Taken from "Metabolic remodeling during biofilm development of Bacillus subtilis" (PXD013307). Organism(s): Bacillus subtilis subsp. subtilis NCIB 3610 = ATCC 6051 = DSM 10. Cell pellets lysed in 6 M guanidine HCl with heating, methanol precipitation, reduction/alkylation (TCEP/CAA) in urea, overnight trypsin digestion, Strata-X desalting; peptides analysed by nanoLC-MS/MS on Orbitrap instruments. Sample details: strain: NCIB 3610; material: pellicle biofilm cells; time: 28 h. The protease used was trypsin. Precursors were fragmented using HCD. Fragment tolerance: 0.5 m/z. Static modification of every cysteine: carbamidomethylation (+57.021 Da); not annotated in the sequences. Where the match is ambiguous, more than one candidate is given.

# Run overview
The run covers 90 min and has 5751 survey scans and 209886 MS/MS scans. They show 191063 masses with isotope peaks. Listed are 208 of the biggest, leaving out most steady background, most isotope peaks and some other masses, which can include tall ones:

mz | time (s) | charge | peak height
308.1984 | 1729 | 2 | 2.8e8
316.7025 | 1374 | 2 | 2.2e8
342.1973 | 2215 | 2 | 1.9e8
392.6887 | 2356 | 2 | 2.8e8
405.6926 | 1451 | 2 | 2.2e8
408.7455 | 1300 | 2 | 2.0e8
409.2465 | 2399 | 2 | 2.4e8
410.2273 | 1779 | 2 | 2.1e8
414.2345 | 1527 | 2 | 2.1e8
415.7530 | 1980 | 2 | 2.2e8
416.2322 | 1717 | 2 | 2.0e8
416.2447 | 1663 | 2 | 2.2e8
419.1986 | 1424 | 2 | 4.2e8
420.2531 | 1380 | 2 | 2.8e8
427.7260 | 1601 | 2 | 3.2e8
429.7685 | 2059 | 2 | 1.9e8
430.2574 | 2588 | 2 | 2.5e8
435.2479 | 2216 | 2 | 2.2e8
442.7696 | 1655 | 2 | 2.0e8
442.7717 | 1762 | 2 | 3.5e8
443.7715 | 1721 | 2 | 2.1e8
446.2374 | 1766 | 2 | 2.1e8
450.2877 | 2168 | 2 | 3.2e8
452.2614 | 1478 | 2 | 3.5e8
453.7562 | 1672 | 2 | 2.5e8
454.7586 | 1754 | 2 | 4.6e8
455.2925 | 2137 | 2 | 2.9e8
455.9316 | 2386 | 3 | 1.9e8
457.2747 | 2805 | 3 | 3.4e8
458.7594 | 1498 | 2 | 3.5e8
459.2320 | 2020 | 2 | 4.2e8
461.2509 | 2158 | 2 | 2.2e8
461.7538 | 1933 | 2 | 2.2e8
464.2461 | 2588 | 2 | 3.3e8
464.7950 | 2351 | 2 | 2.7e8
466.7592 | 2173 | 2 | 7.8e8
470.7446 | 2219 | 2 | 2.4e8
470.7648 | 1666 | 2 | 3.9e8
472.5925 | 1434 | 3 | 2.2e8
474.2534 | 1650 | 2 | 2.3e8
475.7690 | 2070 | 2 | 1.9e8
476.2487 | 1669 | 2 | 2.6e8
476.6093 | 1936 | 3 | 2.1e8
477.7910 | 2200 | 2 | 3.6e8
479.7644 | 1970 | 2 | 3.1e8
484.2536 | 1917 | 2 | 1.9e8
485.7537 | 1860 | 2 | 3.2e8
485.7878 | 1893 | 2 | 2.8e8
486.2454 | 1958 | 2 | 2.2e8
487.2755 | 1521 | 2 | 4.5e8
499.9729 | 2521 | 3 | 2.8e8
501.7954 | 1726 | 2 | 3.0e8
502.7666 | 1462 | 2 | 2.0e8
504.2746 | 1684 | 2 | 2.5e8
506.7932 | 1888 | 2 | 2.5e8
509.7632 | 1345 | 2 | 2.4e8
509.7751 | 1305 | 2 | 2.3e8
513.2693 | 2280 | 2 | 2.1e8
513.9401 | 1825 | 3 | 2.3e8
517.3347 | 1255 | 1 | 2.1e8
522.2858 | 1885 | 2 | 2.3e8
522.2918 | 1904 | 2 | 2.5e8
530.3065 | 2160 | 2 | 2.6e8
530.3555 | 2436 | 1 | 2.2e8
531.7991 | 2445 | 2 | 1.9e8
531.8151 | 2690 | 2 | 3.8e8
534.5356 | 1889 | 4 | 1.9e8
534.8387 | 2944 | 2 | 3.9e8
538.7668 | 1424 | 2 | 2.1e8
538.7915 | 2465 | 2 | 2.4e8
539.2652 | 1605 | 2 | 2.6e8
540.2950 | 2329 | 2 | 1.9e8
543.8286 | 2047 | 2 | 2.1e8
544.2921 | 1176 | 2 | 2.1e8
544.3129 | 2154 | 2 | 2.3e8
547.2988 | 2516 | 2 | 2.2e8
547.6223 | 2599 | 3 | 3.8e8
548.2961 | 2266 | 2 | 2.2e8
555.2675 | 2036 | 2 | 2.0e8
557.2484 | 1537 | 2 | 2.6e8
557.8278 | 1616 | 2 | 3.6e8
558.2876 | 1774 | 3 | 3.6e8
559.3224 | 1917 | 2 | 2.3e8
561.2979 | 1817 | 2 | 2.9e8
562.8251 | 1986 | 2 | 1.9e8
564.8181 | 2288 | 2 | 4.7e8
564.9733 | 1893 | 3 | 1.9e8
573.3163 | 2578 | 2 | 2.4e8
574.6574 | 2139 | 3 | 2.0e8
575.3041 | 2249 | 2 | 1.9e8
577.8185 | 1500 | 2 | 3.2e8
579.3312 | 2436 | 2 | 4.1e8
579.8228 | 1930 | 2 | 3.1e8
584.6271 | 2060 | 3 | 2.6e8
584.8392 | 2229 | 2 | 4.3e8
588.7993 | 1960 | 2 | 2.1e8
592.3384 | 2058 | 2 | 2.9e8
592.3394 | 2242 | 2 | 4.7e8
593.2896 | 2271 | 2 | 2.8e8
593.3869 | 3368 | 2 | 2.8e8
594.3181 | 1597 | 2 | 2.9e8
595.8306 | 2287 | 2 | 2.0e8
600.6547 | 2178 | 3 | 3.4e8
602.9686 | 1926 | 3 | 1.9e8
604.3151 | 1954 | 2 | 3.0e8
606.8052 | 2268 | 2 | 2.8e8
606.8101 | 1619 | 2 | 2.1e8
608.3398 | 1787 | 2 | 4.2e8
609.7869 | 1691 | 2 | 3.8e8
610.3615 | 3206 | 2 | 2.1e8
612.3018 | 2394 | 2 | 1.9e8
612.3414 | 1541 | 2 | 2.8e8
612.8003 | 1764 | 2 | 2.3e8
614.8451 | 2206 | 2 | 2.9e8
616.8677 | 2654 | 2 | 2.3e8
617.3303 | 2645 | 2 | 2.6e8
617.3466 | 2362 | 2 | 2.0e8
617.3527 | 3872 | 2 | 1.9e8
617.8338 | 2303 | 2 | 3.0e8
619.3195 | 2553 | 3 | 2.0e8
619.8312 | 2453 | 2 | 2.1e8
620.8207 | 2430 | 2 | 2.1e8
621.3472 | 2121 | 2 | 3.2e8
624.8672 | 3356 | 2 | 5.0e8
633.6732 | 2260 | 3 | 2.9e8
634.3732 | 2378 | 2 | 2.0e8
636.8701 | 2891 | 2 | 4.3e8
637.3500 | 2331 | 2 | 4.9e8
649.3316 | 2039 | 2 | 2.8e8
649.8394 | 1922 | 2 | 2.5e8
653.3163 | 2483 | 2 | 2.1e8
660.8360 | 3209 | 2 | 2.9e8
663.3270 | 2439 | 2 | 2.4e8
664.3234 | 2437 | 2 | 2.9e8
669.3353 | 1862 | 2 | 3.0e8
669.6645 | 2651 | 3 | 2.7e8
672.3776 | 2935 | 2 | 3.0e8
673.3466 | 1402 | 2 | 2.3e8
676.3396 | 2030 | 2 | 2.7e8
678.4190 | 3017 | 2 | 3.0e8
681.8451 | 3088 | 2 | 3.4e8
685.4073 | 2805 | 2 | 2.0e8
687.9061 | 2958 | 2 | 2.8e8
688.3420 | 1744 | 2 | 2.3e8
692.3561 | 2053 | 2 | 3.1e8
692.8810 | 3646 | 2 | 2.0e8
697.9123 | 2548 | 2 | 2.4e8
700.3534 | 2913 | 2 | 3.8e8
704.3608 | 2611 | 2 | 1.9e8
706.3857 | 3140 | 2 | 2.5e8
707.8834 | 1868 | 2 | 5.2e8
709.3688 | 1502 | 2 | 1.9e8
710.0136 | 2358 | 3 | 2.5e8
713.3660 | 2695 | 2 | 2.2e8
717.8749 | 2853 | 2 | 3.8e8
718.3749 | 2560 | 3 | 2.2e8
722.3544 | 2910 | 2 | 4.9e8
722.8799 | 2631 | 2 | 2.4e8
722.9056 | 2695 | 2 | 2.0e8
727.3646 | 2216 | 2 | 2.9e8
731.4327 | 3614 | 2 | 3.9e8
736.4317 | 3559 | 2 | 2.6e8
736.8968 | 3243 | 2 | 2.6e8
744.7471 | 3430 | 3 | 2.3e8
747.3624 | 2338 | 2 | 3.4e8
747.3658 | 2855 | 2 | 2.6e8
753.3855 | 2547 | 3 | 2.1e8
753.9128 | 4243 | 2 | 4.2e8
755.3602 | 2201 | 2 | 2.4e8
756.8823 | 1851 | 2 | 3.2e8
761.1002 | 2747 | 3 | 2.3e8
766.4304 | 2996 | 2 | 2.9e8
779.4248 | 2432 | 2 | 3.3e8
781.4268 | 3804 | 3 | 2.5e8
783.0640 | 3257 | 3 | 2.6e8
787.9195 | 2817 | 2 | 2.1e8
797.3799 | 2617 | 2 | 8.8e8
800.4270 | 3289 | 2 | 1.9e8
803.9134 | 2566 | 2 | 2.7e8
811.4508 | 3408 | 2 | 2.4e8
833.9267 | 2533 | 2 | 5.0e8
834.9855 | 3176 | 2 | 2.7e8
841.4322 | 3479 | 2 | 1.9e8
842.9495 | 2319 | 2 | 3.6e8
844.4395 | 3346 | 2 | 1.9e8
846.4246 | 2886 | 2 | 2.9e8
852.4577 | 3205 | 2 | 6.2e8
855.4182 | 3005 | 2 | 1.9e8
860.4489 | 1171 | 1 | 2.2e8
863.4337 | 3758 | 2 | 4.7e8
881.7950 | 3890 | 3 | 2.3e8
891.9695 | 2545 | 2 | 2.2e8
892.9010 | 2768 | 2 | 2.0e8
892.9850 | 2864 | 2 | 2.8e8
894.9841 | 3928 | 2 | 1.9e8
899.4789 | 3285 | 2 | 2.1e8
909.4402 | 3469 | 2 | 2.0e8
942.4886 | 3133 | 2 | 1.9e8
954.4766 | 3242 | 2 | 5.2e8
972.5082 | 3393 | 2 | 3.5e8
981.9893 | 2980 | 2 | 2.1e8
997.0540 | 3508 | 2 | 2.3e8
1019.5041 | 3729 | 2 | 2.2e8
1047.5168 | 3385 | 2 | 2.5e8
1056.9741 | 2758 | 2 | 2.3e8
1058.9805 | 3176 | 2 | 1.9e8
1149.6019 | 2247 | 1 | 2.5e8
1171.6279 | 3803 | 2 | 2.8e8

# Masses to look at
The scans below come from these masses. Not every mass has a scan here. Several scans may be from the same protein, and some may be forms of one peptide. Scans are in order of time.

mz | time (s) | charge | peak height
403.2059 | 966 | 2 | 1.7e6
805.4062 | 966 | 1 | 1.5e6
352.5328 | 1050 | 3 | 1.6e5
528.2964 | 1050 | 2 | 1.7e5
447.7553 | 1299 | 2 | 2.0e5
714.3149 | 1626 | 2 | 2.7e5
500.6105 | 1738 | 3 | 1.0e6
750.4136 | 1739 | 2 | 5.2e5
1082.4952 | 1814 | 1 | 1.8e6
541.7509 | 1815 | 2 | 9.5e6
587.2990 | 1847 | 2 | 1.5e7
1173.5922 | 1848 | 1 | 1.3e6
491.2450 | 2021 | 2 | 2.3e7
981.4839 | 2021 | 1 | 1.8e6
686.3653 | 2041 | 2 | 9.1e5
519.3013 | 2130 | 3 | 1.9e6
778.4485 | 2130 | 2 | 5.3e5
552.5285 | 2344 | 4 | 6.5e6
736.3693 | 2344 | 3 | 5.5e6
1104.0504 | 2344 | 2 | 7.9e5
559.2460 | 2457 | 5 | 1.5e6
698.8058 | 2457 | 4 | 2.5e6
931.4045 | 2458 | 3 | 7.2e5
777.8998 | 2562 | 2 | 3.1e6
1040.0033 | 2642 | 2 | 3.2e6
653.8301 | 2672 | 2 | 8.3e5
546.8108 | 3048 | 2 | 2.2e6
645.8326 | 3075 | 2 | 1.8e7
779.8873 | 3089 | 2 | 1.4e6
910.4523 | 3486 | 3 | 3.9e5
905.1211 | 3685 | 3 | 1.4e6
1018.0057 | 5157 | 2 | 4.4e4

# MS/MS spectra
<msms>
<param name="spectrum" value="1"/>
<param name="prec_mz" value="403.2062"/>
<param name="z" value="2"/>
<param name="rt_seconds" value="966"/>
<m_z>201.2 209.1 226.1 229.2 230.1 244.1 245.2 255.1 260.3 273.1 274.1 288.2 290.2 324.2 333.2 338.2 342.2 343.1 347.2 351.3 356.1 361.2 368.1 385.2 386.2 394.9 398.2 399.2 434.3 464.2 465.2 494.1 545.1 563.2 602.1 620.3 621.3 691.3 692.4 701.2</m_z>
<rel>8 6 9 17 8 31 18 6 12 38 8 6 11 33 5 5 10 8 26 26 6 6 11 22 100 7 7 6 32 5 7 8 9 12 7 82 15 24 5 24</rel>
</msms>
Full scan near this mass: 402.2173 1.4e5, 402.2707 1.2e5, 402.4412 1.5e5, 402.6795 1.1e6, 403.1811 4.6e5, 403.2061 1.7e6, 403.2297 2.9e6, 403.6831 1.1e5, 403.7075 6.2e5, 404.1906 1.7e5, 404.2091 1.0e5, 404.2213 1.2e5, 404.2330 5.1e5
Peptide: NAGESSLK
Match confidence: 98%
Alternative assignments: nothing close
Matched peaks:
226.1  b3-NH3
260.3  y2
273.1  y5-H2O++
347.2  y3
434.3  y4
563.2  y5
620.3  y6
621.3  y6 iso1
691.3  y7
692.4  y7 iso1

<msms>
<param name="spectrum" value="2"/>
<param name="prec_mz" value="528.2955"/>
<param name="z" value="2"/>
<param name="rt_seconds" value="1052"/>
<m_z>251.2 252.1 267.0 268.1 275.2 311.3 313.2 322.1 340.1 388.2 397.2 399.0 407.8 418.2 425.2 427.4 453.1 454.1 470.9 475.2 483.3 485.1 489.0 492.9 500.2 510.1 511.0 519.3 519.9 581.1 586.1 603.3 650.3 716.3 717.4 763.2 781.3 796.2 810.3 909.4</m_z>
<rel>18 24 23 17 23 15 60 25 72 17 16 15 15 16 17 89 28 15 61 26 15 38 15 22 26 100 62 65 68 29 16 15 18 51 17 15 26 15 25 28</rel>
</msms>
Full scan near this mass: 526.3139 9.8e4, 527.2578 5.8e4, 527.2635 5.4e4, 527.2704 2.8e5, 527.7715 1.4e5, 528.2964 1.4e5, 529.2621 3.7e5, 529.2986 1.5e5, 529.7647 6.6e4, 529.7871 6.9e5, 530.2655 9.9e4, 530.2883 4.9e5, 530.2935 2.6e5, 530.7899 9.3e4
Peptide: DSHLQSLKK
Match confidence: 99%
Alternative assignments: nothing close
Matched peaks:
275.2  y2
340.1  b3
388.2  y3
427.4  y7++
453.1  b4
470.9  y8++
475.2  y4
519.3  prec-H2O++
581.1  b5
603.3  y5
716.3  y6
717.4  y6 iso1
763.2  b7-H2O
781.3  b7
909.4  b8

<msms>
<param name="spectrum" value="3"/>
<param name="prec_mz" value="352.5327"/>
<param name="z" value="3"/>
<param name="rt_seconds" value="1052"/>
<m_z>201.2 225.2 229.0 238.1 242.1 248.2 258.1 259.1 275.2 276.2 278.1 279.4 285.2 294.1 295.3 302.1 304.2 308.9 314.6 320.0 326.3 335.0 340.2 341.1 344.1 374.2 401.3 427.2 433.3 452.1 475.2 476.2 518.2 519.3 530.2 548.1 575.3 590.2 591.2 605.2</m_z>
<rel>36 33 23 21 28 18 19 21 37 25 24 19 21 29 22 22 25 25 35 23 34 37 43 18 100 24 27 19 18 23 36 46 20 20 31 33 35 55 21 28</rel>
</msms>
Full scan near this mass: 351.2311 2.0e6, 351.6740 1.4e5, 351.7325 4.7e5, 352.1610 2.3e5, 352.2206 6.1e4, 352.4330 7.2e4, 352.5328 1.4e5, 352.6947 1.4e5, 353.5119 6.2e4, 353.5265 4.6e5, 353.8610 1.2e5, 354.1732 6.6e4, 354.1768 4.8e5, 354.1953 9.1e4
Same neutral mass as scan 2, in a different charge state and at about the same time. The peaks in common include that scan's b3, y2, y4 and y7++.
Peptide: DSHLQSLKK
Match confidence: 99%
Alternative assignments: nothing close
Matched peaks:
238.1  y4++
258.1  y2-NH3
275.2  y2
302.1  y5++
335.0  b6++
340.2  b3
427.2  y7++
475.2  y4

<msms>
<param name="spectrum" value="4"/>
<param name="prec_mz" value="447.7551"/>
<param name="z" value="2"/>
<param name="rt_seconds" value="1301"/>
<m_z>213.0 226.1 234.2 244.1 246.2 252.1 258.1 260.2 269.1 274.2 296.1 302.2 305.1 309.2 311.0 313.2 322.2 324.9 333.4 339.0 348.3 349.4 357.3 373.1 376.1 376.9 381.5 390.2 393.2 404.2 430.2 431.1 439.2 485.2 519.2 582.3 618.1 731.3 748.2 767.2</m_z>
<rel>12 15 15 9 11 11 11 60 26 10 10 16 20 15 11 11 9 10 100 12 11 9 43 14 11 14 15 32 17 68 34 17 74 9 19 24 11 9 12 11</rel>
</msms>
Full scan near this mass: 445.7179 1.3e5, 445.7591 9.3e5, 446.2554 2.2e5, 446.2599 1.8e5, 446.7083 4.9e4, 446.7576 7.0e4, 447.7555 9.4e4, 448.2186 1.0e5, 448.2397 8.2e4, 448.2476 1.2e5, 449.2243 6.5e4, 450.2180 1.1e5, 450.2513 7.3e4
Peptide: not identified

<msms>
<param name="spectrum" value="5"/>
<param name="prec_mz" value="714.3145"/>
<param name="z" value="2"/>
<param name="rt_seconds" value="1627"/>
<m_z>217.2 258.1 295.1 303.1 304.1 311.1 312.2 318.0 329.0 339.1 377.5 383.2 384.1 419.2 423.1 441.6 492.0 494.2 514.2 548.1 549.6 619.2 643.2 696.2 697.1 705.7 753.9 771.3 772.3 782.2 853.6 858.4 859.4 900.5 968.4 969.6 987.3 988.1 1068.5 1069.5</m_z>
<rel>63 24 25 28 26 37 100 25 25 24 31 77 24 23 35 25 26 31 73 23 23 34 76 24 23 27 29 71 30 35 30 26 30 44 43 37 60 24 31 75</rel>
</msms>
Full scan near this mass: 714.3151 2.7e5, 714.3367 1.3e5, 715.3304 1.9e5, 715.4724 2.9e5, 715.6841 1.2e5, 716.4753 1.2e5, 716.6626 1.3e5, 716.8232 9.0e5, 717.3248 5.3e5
Peptide: [Gln->pyro-Glu]-QLSESEQEMAHR
Match confidence: 99%
Alternative assignments: nothing close
Matched peaks:
295.1  b3-NH3 or y2-NH3
312.2  y2 or b3
383.2  y3
384.1  y3 iso1
423.1  b4-H2O
494.2  y8++
514.2  y4
643.2  y5
771.3  y6
772.3  y6 iso1
900.5  y7
987.3  y8

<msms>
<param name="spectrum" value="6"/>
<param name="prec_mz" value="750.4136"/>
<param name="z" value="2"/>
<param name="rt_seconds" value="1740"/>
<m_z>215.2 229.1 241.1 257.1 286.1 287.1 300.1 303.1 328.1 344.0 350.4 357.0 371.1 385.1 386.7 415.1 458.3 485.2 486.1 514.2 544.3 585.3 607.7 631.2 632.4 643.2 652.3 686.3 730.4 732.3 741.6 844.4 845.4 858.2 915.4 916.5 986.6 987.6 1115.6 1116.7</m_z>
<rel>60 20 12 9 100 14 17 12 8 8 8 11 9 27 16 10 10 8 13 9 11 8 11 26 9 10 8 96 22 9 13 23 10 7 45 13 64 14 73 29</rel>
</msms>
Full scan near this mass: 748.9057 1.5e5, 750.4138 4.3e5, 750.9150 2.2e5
Peptide: DVAVEAANVSQIRK
Match confidence: 99%
Alternative assignments: nothing close
Matched peaks:
215.2  b2
286.1  b3
303.1  y2
385.1  b4
458.3  y8++
486.1  a5
514.2  b5
544.3  y4
585.3  b6
631.2  y5
632.4  y5 iso1
730.4  y6
741.6  prec-H2O++
844.4  y7
845.4  y7 iso1
915.4  y8
916.5  y8 iso1
986.6  y9
987.6  y9 iso1
1115.6  y10
1116.7  y10 iso1

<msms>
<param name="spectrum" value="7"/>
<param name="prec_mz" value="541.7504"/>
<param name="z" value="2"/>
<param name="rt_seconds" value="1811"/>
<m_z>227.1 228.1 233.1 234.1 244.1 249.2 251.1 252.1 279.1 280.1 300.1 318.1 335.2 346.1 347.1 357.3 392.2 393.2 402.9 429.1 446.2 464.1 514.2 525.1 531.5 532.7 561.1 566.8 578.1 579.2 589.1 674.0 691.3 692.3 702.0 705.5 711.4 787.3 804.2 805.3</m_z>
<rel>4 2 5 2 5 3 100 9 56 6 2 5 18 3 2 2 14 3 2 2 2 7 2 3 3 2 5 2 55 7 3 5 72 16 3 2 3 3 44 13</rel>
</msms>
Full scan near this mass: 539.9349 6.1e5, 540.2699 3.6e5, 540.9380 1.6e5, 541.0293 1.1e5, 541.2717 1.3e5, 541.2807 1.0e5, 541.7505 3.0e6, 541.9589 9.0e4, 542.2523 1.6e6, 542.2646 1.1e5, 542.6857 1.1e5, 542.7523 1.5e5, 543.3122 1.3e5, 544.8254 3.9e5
Peptide: DYLLNECR
Match confidence: 99%
Alternative assignments: nothing close
Matched peaks:
251.1  a2
279.1  b2
318.1  y2-NH3
335.2  y2
346.1  y5++
392.2  b3
393.2  b3 iso1
464.1  y3
561.1  y4-NH3
578.1  y4
579.2  y4 iso1
691.3  y5
692.3  y5 iso1
787.3  y6-NH3
804.2  y6
805.3  y6 iso1

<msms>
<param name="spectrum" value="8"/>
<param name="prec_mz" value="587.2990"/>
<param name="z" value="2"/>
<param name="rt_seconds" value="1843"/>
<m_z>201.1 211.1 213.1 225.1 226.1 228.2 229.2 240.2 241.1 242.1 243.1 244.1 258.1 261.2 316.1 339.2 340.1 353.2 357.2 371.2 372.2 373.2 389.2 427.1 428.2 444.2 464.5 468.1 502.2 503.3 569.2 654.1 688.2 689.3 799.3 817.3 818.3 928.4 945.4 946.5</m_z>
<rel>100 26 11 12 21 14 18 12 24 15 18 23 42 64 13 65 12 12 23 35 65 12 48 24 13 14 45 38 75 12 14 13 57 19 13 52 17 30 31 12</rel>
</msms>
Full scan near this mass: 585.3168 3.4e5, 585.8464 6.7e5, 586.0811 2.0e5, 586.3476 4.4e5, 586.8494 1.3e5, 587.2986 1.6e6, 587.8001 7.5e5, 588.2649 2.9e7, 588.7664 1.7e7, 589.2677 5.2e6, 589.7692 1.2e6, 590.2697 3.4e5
Peptide: EVQEWLQNK
Match confidence: 99%
Alternative assignments: nothing close
Matched peaks:
201.1  a2
211.1  b2-H2O
229.2  b2
243.1  y2-H2O
244.1  y2-NH3
261.2  y2
339.2  b3-H2O
357.2  b3
371.2  y3-H2O
389.2  y3
502.2  y4
503.3  y4 iso1
654.1  b5-H2O
688.2  y5
689.3  y5 iso1
799.3  y6-H2O
817.3  y6
818.3  y6 iso1
945.4  y7
946.5  y7 iso1

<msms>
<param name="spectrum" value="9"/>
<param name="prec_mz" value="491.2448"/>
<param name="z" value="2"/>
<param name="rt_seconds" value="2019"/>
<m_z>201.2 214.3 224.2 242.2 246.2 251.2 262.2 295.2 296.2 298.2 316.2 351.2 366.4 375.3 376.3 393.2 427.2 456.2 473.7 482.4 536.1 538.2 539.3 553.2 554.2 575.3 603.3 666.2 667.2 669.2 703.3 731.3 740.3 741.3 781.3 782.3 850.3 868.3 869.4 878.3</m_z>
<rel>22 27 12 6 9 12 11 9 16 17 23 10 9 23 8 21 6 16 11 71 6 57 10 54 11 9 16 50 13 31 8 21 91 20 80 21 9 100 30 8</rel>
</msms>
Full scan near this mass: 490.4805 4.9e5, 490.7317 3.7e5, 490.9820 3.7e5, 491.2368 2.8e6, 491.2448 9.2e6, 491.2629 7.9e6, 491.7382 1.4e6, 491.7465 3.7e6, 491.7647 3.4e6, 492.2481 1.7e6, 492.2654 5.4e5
Peptide: LSDLCFAR
Match confidence: 99%
Alternative assignments: nothing close
Matched peaks:
201.2  b2
246.2  y2
298.2  b3-H2O
316.2  b3
375.3  y3-H2O
376.3  y3-H2O iso1
393.2  y3
482.4  prec-H2O++
536.1  y4-NH3
553.2  y4
554.2  y4 iso1
666.2  y5
667.2  y5 iso1
781.3  y6
782.3  y6 iso1
850.3  y7-H2O
868.3  y7
869.4  y7 iso1

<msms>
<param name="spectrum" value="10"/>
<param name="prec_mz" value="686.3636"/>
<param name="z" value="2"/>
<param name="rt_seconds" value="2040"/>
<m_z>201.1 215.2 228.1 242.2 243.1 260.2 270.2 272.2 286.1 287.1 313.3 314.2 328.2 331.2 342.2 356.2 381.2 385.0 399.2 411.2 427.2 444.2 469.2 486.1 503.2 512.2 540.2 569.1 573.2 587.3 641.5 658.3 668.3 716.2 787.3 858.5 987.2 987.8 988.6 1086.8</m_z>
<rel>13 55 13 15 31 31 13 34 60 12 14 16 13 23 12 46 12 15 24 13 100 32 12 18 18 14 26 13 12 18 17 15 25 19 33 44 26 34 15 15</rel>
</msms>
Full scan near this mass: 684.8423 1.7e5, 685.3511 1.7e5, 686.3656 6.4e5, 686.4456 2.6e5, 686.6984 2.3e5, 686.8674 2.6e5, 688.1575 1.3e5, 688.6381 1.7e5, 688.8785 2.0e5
Compared with scan 6, this peptide measures about 128.10 Da lighter. Recurring here: that scan's b2, b3 and b4. Shifted by that mass: that scan's y5 to 503.2 (y4 here), y7 to 716.2 (y6 here), y8 to 787.3 (y7 here), y9 to 858.5 (y8 here), y10 to 987.8 (y9 here).
Peptide: DVAVEAANVSQIR
Match confidence: 99%
Alternative assignments: nothing close
Matched peaks:
215.2  b2
270.2  y2-H2O
286.1  b3
385.0  b4
399.2  y3-NH3
486.1  a5 or y4-NH3
503.2  y4
716.2  y6
787.3  y7
858.5  y8
987.8  y9
988.6  y9 iso1
1086.8  y10

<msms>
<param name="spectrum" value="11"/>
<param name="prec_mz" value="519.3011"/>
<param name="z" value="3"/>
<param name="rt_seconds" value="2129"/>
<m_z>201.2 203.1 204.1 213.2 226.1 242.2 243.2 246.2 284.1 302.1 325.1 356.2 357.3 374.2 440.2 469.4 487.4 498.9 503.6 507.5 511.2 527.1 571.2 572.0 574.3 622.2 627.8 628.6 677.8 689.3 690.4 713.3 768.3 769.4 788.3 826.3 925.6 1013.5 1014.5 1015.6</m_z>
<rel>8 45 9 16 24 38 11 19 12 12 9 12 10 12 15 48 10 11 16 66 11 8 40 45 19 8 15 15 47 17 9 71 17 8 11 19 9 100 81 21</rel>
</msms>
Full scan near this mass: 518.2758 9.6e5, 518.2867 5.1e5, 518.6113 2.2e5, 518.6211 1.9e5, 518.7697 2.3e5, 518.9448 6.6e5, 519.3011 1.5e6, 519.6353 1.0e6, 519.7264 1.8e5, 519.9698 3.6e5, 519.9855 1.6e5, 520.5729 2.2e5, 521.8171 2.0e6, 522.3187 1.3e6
Peptide: MAVIKPQVDSIQVK
Match confidence: 99%
Alternative assignments: nothing close
Matched peaks:
203.1  b2
246.2  y2
284.1  b3-H2O
302.1  b3
356.2  y3-H2O
374.2  y3
487.4  y4
507.5  y9++
571.2  y10++
574.3  y5
622.2  b6-H2O
627.8  y11++
677.8  y12++
689.3  y6
690.4  y6 iso1
713.3  y13++
768.3  b7
769.4  b7 iso1
788.3  y7
1013.5  y9
1014.5  y9 iso1

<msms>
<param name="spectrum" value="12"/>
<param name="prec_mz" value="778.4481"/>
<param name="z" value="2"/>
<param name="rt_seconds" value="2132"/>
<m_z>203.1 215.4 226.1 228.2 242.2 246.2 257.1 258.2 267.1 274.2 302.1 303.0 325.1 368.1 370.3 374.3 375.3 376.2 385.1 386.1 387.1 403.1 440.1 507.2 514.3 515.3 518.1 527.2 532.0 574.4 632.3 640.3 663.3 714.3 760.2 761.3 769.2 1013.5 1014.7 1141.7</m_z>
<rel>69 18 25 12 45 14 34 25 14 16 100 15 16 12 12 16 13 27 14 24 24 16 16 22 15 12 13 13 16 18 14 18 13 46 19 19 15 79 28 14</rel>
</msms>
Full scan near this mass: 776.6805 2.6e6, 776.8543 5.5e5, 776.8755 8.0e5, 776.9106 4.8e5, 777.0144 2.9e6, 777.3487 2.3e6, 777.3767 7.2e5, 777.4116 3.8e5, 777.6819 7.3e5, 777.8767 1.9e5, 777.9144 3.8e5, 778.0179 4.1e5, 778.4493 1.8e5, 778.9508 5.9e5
The same neutral mass as scan 11, in a different charge state and at about the same time. The peaks in common include scan 11's b2, b3, y2, y3, y5, y9 and y9++.
Peptide: MAVIKPQVDSIQVK
Match confidence: 99%
Alternative assignments: nothing close
Matched peaks:
203.1  b2
228.2  y2-H2O
246.2  y2
274.2  a3
302.1  b3
374.3  y3
507.2  y9++
574.4  y5
640.3  b6
769.2  prec-H2O++
1013.5  y9
1141.7  y10

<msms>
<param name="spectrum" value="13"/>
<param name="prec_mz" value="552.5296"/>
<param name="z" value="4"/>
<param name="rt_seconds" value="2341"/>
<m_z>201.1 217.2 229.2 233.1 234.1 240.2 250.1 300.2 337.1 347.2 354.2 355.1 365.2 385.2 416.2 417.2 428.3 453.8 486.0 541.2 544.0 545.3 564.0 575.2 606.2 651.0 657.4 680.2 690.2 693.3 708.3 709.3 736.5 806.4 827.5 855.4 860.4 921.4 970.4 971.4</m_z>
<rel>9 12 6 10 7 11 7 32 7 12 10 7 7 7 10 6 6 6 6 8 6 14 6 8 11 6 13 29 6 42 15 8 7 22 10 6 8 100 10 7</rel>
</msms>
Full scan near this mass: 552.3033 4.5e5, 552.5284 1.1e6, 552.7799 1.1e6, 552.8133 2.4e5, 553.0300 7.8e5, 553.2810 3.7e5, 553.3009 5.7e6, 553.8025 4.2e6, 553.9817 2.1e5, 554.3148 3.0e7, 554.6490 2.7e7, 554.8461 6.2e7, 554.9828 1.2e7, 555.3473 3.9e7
Peptide: EQNLNHLPYQDFYEIRK
Match confidence: 99%
Alternative assignments: nothing close
Matched peaks:
300.2  b5++
416.2  y3
428.3  y6++
545.3  y4
575.2  y13+++
680.2  y10++
690.2  y5-H2O
693.3  y16+++
708.3  y5
709.3  y5 iso1
855.4  y6
970.4  y7
971.4  y7 iso1

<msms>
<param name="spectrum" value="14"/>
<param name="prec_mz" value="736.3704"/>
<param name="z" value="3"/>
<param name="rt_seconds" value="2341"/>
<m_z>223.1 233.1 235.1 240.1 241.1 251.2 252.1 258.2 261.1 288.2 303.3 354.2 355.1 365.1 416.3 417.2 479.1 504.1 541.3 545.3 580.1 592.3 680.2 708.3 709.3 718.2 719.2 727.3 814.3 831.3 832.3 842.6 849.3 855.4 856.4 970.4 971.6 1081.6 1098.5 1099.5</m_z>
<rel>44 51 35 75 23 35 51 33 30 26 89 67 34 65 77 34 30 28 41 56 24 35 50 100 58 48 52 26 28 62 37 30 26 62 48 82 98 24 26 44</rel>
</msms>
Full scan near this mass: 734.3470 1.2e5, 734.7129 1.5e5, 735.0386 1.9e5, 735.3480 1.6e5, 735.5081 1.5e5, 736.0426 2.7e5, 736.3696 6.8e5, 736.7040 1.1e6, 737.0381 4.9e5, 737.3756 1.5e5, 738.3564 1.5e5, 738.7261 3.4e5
Same neutral mass as scan 13, in a different charge state and at about the same time. The peaks in common include scan 13's y3, y4, y5, y6, y7 and y10++.
Peptide: EQNLNHLPYQDFYEIRK
Match confidence: 99%
Alternative assignments: nothing close
Matched peaks:
258.2  b2
303.3  y2
416.3  y3
545.3  y4
680.2  y10++
708.3  y5
709.3  y5 iso1
727.3  y11-H2O++
849.3  b7
855.4  y6
970.4  y7
1081.6  y8-NH3 or a9
1098.5  y8

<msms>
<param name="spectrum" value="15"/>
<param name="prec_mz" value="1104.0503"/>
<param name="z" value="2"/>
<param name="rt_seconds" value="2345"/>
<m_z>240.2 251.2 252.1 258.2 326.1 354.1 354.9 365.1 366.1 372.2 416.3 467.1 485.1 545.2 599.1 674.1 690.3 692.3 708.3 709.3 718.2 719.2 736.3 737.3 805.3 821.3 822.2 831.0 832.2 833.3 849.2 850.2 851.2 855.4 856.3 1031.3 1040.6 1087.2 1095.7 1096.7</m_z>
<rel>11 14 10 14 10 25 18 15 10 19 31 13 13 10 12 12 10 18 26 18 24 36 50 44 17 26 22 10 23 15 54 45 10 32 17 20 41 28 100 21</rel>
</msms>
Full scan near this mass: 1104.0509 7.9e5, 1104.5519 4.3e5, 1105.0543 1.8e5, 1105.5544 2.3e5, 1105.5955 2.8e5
The same neutral mass as scan 13, at another charge and at about the same time. Recurring here: that scan's y3, y4 and y6.
Peptide: EQNLNHLPYQDFYEIRK
Match confidence: 99%
Alternative assignments: nothing close
Matched peaks:
240.2  b2-H2O
258.2  b2
354.1  b3-H2O
372.2  b3
416.3  y3
467.1  b4-H2O
485.1  b4
545.2  y4
599.1  b5
690.3  y5-H2O
708.3  y5 or a6
718.2  b6-H2O
719.2  b6-NH3
736.3  b6
821.3  a7
832.2  b7-NH3
833.3  b7-NH3 iso1
849.2  b7
855.4  y6
856.3  y6 iso1

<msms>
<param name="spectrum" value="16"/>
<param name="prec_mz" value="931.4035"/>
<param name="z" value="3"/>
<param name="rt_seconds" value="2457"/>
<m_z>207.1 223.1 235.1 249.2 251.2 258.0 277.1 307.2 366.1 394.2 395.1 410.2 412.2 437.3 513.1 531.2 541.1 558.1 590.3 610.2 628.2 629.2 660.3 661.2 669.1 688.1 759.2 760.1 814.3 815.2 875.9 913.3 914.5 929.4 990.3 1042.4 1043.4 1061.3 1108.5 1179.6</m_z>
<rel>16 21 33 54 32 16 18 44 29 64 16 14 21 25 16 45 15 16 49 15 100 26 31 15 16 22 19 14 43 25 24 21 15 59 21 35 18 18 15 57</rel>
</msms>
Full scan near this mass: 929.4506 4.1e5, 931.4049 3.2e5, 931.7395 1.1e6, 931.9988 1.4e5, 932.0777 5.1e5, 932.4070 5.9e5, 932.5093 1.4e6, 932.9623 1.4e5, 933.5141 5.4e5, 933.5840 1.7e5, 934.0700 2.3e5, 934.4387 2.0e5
Peptide: IYCNHASFDNDYIHIDWPHSCK
Match confidence: 99%
Alternative assignments: nothing close
Matched peaks:
249.2  a2
277.1  b2
307.2  y2
394.2  y3
395.1  y3 iso1
437.3  b3
531.2  y4
590.3  y9++
610.2  y5-H2O
628.2  y5
629.2  y5 iso1
669.1  b11++
688.1  b5
759.2  b6
814.3  y6
815.2  y6 iso1
875.9  b14++
929.4  y7
990.3  b16++
1042.4  y8
1043.4  y8 iso1
1108.5  b9
1179.6  y9

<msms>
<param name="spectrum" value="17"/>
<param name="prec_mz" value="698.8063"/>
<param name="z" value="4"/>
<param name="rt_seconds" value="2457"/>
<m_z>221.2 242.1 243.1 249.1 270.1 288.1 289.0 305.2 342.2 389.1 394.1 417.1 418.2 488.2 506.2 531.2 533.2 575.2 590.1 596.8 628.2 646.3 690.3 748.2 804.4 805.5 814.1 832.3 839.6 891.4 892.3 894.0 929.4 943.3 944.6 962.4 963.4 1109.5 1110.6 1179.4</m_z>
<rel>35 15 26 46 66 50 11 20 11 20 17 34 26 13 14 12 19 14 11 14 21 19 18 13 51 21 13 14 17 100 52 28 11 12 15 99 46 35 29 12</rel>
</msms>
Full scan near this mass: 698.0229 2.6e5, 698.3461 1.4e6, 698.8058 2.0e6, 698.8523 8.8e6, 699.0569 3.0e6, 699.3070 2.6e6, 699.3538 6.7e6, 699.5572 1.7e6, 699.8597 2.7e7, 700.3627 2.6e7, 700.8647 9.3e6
Same neutral mass as scan 16, at another charge and at about the same time. Recurring here: scan 16's y3, y4, y5, y6, y7 and y9.
Peptide: IYCNHASFDNDYIHIDWPHSCK
Match confidence: 90%
Alternative assignments: nothing close
Matched peaks:
249.1  a2
394.1  y3
531.2  y4
533.2  b4-H2O
628.2  y5
748.2  y18+++
814.1  y6
839.6  y20+++
894.0  y21+++
929.4  y7
1179.4  y9

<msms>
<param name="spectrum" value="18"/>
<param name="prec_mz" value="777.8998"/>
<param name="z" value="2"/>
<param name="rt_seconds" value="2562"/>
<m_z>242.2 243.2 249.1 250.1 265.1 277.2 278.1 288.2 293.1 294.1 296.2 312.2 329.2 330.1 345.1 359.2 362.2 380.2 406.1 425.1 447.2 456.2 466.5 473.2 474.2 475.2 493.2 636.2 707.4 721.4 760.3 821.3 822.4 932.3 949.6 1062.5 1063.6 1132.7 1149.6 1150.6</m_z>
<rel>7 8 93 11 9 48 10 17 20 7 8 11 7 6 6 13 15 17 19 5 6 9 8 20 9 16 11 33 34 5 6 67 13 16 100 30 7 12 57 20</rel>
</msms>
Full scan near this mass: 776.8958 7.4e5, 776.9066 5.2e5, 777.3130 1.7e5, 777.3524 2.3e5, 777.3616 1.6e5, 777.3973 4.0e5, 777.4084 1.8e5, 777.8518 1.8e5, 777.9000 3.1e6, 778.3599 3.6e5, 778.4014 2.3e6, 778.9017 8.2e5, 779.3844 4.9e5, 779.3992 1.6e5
Peptide: IYESLQNAYNALR
Match confidence: 99%
Alternative assignments: nothing close
Matched peaks:
249.1  a2
277.2  b2
288.2  y2
359.2  y3
406.1  b3
456.2  y4-NH3
473.2  y4
475.2  b4-H2O
493.2  b4
636.2  y5
707.4  y6
721.4  y12++
821.3  y7
822.4  y7 iso1
949.6  y8
1062.5  y9
1063.6  y9 iso1
1149.6  y10
1150.6  y10 iso1

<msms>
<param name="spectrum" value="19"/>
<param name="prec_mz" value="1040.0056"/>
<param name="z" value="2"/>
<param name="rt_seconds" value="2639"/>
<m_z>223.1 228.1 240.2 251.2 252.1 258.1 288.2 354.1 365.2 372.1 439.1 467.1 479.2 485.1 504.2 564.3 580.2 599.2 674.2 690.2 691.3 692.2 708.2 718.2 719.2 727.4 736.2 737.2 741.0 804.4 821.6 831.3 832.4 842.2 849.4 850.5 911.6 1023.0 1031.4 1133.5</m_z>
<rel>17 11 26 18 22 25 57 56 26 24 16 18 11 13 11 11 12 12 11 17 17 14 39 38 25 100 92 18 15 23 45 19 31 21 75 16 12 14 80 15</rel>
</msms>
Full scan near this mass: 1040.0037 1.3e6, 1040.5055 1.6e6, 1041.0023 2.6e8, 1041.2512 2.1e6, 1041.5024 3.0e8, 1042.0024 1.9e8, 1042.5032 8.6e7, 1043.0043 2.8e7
Against scan 15, this peptide measures about 128.09 Da lighter. Shared peaks include scan 15's b2, b3, b4, b5, b6 and b7. Moved by the same mass: scan 15's y3 to 288.2 (y2 here), y6 to 727.4 (y5 here).
Peptide: EQNLNHLPYQDFYEIR
Match confidence: 99%
Alternative assignments: nothing close
Matched peaks:
240.2  b2-H2O
258.1  b2
288.2  y2
354.1  b3-H2O
372.1  b3
467.1  b4-H2O
485.1  b4
580.2  y4
599.2  b5
708.2  a6
718.2  b6-H2O
727.4  y5
736.2  b6
737.2  b6 iso1
741.0  y11++
831.3  b7-H2O
832.4  b7-NH3
842.2  y6
849.4  b7
850.5  b7 iso1
911.6  y14++
1031.4  prec-H2O++
1133.5  y8

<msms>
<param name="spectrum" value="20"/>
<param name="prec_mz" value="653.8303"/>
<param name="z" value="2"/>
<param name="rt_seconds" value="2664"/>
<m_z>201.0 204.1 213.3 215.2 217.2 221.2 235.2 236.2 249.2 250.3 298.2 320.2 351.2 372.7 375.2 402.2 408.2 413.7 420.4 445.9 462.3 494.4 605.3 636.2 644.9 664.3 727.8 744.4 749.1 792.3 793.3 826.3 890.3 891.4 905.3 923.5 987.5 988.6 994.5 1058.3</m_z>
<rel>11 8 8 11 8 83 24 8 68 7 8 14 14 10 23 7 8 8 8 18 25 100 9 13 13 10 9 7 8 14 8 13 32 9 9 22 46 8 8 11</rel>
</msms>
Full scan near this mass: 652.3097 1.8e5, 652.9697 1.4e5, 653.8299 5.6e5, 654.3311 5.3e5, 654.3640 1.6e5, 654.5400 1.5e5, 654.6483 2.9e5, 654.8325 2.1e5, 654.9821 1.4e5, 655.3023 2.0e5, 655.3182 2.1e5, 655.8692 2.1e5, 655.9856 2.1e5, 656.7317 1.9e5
Peptide: TFAPPEWM[Oxidation]ALK
Match confidence: 98%
Alternative assignments: nothing close
Matched peaks:
221.2  a2
249.2  b2
320.2  b3
445.9  y7++
494.4  y8++
644.9  prec-H2O++
664.3  y5
890.3  y7
891.4  y7 iso1
987.5  y8
988.6  y8 iso1

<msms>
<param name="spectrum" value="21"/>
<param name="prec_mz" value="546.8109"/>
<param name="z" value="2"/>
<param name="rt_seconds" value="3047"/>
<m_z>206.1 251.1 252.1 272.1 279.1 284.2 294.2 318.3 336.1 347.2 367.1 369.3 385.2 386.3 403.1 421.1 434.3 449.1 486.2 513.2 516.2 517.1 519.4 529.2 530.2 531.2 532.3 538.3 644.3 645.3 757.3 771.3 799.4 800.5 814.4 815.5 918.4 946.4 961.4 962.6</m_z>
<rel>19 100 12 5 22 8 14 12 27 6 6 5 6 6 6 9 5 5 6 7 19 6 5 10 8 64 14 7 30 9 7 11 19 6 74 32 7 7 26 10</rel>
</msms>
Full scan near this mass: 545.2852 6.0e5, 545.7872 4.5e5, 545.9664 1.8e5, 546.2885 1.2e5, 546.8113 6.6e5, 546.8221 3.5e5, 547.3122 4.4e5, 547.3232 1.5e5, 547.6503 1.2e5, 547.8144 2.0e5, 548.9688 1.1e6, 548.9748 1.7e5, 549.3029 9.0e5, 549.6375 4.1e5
Peptide: MFGLLPSSLK
Match confidence: 99%
Alternative assignments: nothing close
Matched peaks:
251.1  a2
279.1  b2
336.1  b3
347.2  y3
421.1  a4
434.3  y4
449.1  b4
513.2  y5-H2O
531.2  y5
532.3  y5 iso1
644.3  y6
645.3  y6 iso1
757.3  y7
814.4  y8
815.5  y8 iso1
918.4  a9
946.4  b9
961.4  y9
962.6  y9 iso1

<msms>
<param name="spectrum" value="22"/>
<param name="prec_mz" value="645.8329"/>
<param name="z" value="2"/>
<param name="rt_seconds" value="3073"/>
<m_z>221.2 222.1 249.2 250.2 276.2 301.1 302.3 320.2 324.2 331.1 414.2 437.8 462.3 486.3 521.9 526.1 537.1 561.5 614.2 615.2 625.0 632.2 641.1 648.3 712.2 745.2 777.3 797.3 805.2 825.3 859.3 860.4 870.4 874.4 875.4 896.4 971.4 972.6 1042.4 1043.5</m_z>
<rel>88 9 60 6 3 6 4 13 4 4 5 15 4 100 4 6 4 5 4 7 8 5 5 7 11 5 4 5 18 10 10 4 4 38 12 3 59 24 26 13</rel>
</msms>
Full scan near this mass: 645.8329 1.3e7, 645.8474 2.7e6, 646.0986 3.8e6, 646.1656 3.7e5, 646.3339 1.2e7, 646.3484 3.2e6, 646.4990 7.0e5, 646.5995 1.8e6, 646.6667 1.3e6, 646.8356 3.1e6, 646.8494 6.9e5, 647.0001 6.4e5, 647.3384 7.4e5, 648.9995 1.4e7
Relative to scan 20, the neutral mass is about 15.99 Da lighter. Recurring here: scan 20's b2 and b3. Shifted by that mass, divided by the ion's charge: that scan's y5 to 648.3, y7 to 874.4, y7++ to 437.8, y8 to 971.4, y8++ to 486.3.
Peptide: TFAPPEWMALK
Match confidence: 99%
Alternative assignments: nothing close
Matched peaks:
221.2  a2
249.2  b2
320.2  b3
331.1  y3
437.8  y7++
462.3  y4
486.3  y8++
521.9  y9++
615.2  a6
648.3  y5
777.3  y6
874.4  y7
875.4  y7 iso1
971.4  y8
972.6  y8 iso1
1042.4  y9
1043.5  y9 iso1

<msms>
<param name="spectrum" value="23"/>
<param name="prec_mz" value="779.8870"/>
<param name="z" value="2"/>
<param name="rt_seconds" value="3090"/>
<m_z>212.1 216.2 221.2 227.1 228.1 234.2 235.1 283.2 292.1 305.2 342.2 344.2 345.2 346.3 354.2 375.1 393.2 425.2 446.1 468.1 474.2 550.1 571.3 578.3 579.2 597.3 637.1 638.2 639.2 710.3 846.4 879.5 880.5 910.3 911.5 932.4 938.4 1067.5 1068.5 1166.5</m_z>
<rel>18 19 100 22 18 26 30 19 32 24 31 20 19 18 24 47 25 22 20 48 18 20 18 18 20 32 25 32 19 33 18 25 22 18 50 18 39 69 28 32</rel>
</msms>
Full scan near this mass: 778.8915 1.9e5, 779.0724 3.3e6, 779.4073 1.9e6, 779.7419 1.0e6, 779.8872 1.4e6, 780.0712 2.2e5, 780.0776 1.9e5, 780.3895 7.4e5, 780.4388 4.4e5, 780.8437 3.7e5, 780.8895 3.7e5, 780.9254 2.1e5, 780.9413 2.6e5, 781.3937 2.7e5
Peptide: YGATVEDILEYASK
Match confidence: 99%
Alternative assignments: nothing close
Matched peaks:
216.2  y2-H2O
221.2  b2
234.2  y2
292.1  b3
305.2  y3
375.1  b4-H2O
393.2  b4
468.1  y4
474.2  b5-H2O
579.2  y5-H2O
597.3  y5
710.3  y6
938.4  y8
1067.5  y9
1068.5  y9 iso1
1166.5  y10

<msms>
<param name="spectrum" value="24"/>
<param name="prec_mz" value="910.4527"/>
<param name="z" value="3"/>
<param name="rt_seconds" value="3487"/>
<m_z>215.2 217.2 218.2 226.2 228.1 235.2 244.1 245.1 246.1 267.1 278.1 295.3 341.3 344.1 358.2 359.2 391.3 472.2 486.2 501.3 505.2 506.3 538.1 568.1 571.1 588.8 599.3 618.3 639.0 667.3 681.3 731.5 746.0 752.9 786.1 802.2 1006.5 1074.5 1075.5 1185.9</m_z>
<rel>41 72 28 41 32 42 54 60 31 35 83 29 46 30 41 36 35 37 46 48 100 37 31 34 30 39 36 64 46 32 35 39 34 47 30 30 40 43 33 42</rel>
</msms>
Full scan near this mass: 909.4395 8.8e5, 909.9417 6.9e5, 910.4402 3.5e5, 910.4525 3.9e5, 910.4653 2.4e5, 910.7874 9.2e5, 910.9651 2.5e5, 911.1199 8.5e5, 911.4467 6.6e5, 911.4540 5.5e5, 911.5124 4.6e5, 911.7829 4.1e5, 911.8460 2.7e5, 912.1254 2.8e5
Peptide: KPFIICDFDGTITM[Oxidation]NDNIINIMK
Match confidence: 90%
Alternative assignments: nothing close
Matched peaks:
226.2  b2
278.1  y2
391.3  y3
486.2  b4
505.2  y4
506.3  y4 iso1
599.3  b5
618.3  y5
731.5  y6
1074.5  y9
1075.5  y9 iso1

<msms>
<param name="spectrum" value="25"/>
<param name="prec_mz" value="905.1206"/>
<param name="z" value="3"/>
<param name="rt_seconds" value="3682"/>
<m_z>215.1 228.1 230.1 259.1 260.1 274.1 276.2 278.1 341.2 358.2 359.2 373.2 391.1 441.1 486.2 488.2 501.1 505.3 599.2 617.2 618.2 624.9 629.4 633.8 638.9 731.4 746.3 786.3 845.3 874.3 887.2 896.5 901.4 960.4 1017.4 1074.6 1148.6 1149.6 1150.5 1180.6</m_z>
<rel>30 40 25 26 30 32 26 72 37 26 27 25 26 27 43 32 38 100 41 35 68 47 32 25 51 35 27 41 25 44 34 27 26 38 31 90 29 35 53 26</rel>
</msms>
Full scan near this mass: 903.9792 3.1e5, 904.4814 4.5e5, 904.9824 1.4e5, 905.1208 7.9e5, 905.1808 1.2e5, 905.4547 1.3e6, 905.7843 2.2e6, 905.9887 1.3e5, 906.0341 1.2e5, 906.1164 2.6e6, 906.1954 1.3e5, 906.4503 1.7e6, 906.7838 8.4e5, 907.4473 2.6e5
Relative to scan 24, the neutral mass is about 16.00 Da lighter. The peaks in common include that scan's b4, b5, y2, y3, y4, y5, y6 and y9.
Peptide: KPFIICDFDGTITMNDNIINIMK
Match confidence: 99%
Alternative assignments: nothing close
Matched peaks:
278.1  y2
373.2  b3
391.1  y3
486.2  b4
505.3  y4
599.2  b5
618.2  y5
638.9  b11-H2O++
731.4  y6
746.3  b13-NH3++ or b13-H2O++
845.3  y7
874.3  b7
960.4  y8
1074.6  y9

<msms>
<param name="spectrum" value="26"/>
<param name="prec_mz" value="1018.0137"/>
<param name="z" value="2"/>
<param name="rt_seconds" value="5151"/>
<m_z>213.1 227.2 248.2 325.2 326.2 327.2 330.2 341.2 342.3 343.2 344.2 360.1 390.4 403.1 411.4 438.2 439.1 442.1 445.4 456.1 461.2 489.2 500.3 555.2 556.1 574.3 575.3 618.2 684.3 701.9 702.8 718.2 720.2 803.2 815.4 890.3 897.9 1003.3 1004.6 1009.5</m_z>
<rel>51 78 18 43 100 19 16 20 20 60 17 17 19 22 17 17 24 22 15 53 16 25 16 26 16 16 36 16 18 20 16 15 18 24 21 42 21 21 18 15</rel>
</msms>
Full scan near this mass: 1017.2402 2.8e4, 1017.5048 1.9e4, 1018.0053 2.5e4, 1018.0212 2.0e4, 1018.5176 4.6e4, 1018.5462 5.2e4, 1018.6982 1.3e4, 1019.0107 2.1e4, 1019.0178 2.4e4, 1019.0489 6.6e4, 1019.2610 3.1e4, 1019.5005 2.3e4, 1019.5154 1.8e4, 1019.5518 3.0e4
Peptide: none found

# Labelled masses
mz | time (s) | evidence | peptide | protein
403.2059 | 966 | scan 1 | NAGESSLK | mtnX
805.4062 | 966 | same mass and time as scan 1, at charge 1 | NAGESSLK | mtnX
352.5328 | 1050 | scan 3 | DSHLQSLKK | recN
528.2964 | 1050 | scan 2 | DSHLQSLKK | recN
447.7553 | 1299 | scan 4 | not assigned | -
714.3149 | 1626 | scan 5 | [Gln->pyro-Glu]-QLSESEQEMAHR | recN
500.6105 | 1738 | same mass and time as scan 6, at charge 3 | DVAVEAANVSQIRK | recN
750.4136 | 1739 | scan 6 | DVAVEAANVSQIRK | recN
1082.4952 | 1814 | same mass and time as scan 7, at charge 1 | DYLLNECR | mtnX
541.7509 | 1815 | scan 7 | DYLLNECR | mtnX
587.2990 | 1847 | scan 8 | EVQEWLQNK | mtnX
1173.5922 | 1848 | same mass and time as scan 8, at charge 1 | EVQEWLQNK | mtnX
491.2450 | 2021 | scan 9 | LSDLCFAR | mtnX
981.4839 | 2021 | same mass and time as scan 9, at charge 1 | LSDLCFAR | mtnX
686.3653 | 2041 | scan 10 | DVAVEAANVSQIR | recN
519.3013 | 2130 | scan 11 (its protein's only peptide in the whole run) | MAVIKPQVDSIQVK | misCB (rests on one peptide)
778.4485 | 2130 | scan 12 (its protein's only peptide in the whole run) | MAVIKPQVDSIQVK | misCB (rests on one peptide)
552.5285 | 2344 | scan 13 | EQNLNHLPYQDFYEIRK | mtnX
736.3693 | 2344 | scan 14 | EQNLNHLPYQDFYEIRK | mtnX
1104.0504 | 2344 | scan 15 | EQNLNHLPYQDFYEIRK | mtnX
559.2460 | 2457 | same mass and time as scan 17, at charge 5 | IYCNHASFDNDYIHIDWPHSCK | mtnX
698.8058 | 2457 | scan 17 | IYCNHASFDNDYIHIDWPHSCK | mtnX
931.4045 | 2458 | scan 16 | IYCNHASFDNDYIHIDWPHSCK | mtnX
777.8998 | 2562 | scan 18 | IYESLQNAYNALR | recN
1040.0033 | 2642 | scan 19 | EQNLNHLPYQDFYEIR | mtnX
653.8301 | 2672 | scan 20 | TFAPPEWM[Oxidation]ALK | mtnX
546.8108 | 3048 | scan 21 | MFGLLPSSLK | mtnX
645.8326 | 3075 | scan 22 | TFAPPEWMALK | mtnX
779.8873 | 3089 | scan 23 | YGATVEDILEYASK | recN
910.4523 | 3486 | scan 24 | KPFIICDFDGTITM[Oxidation]NDNIINIMK | mtnX
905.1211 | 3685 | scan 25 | KPFIICDFDGTITMNDNIINIMK | mtnX
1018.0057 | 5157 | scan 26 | not assigned | -

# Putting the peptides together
- Scans 1, 7, 8, 9, 13, 14, 15, 16, 17, 19, 20, 21, 22, 24 and 25: 10 peptides of 2-hydroxy-3-keto-5-methylthiopentenyl-1-phosphate phosphatase (mtnX, O31667). These scans cover residues 5-38, 55-64, 119-140, 180-212 and 219-235 of its 235 residues.
- Scans 2, 3, 5, 6, 10, 18 and 23: 6 peptides of DNA repair protein RecN (recN, P17894). These scans cover residues 178-189, 226-238, 316-329, 341-349 and 357-370 of its 576 residues.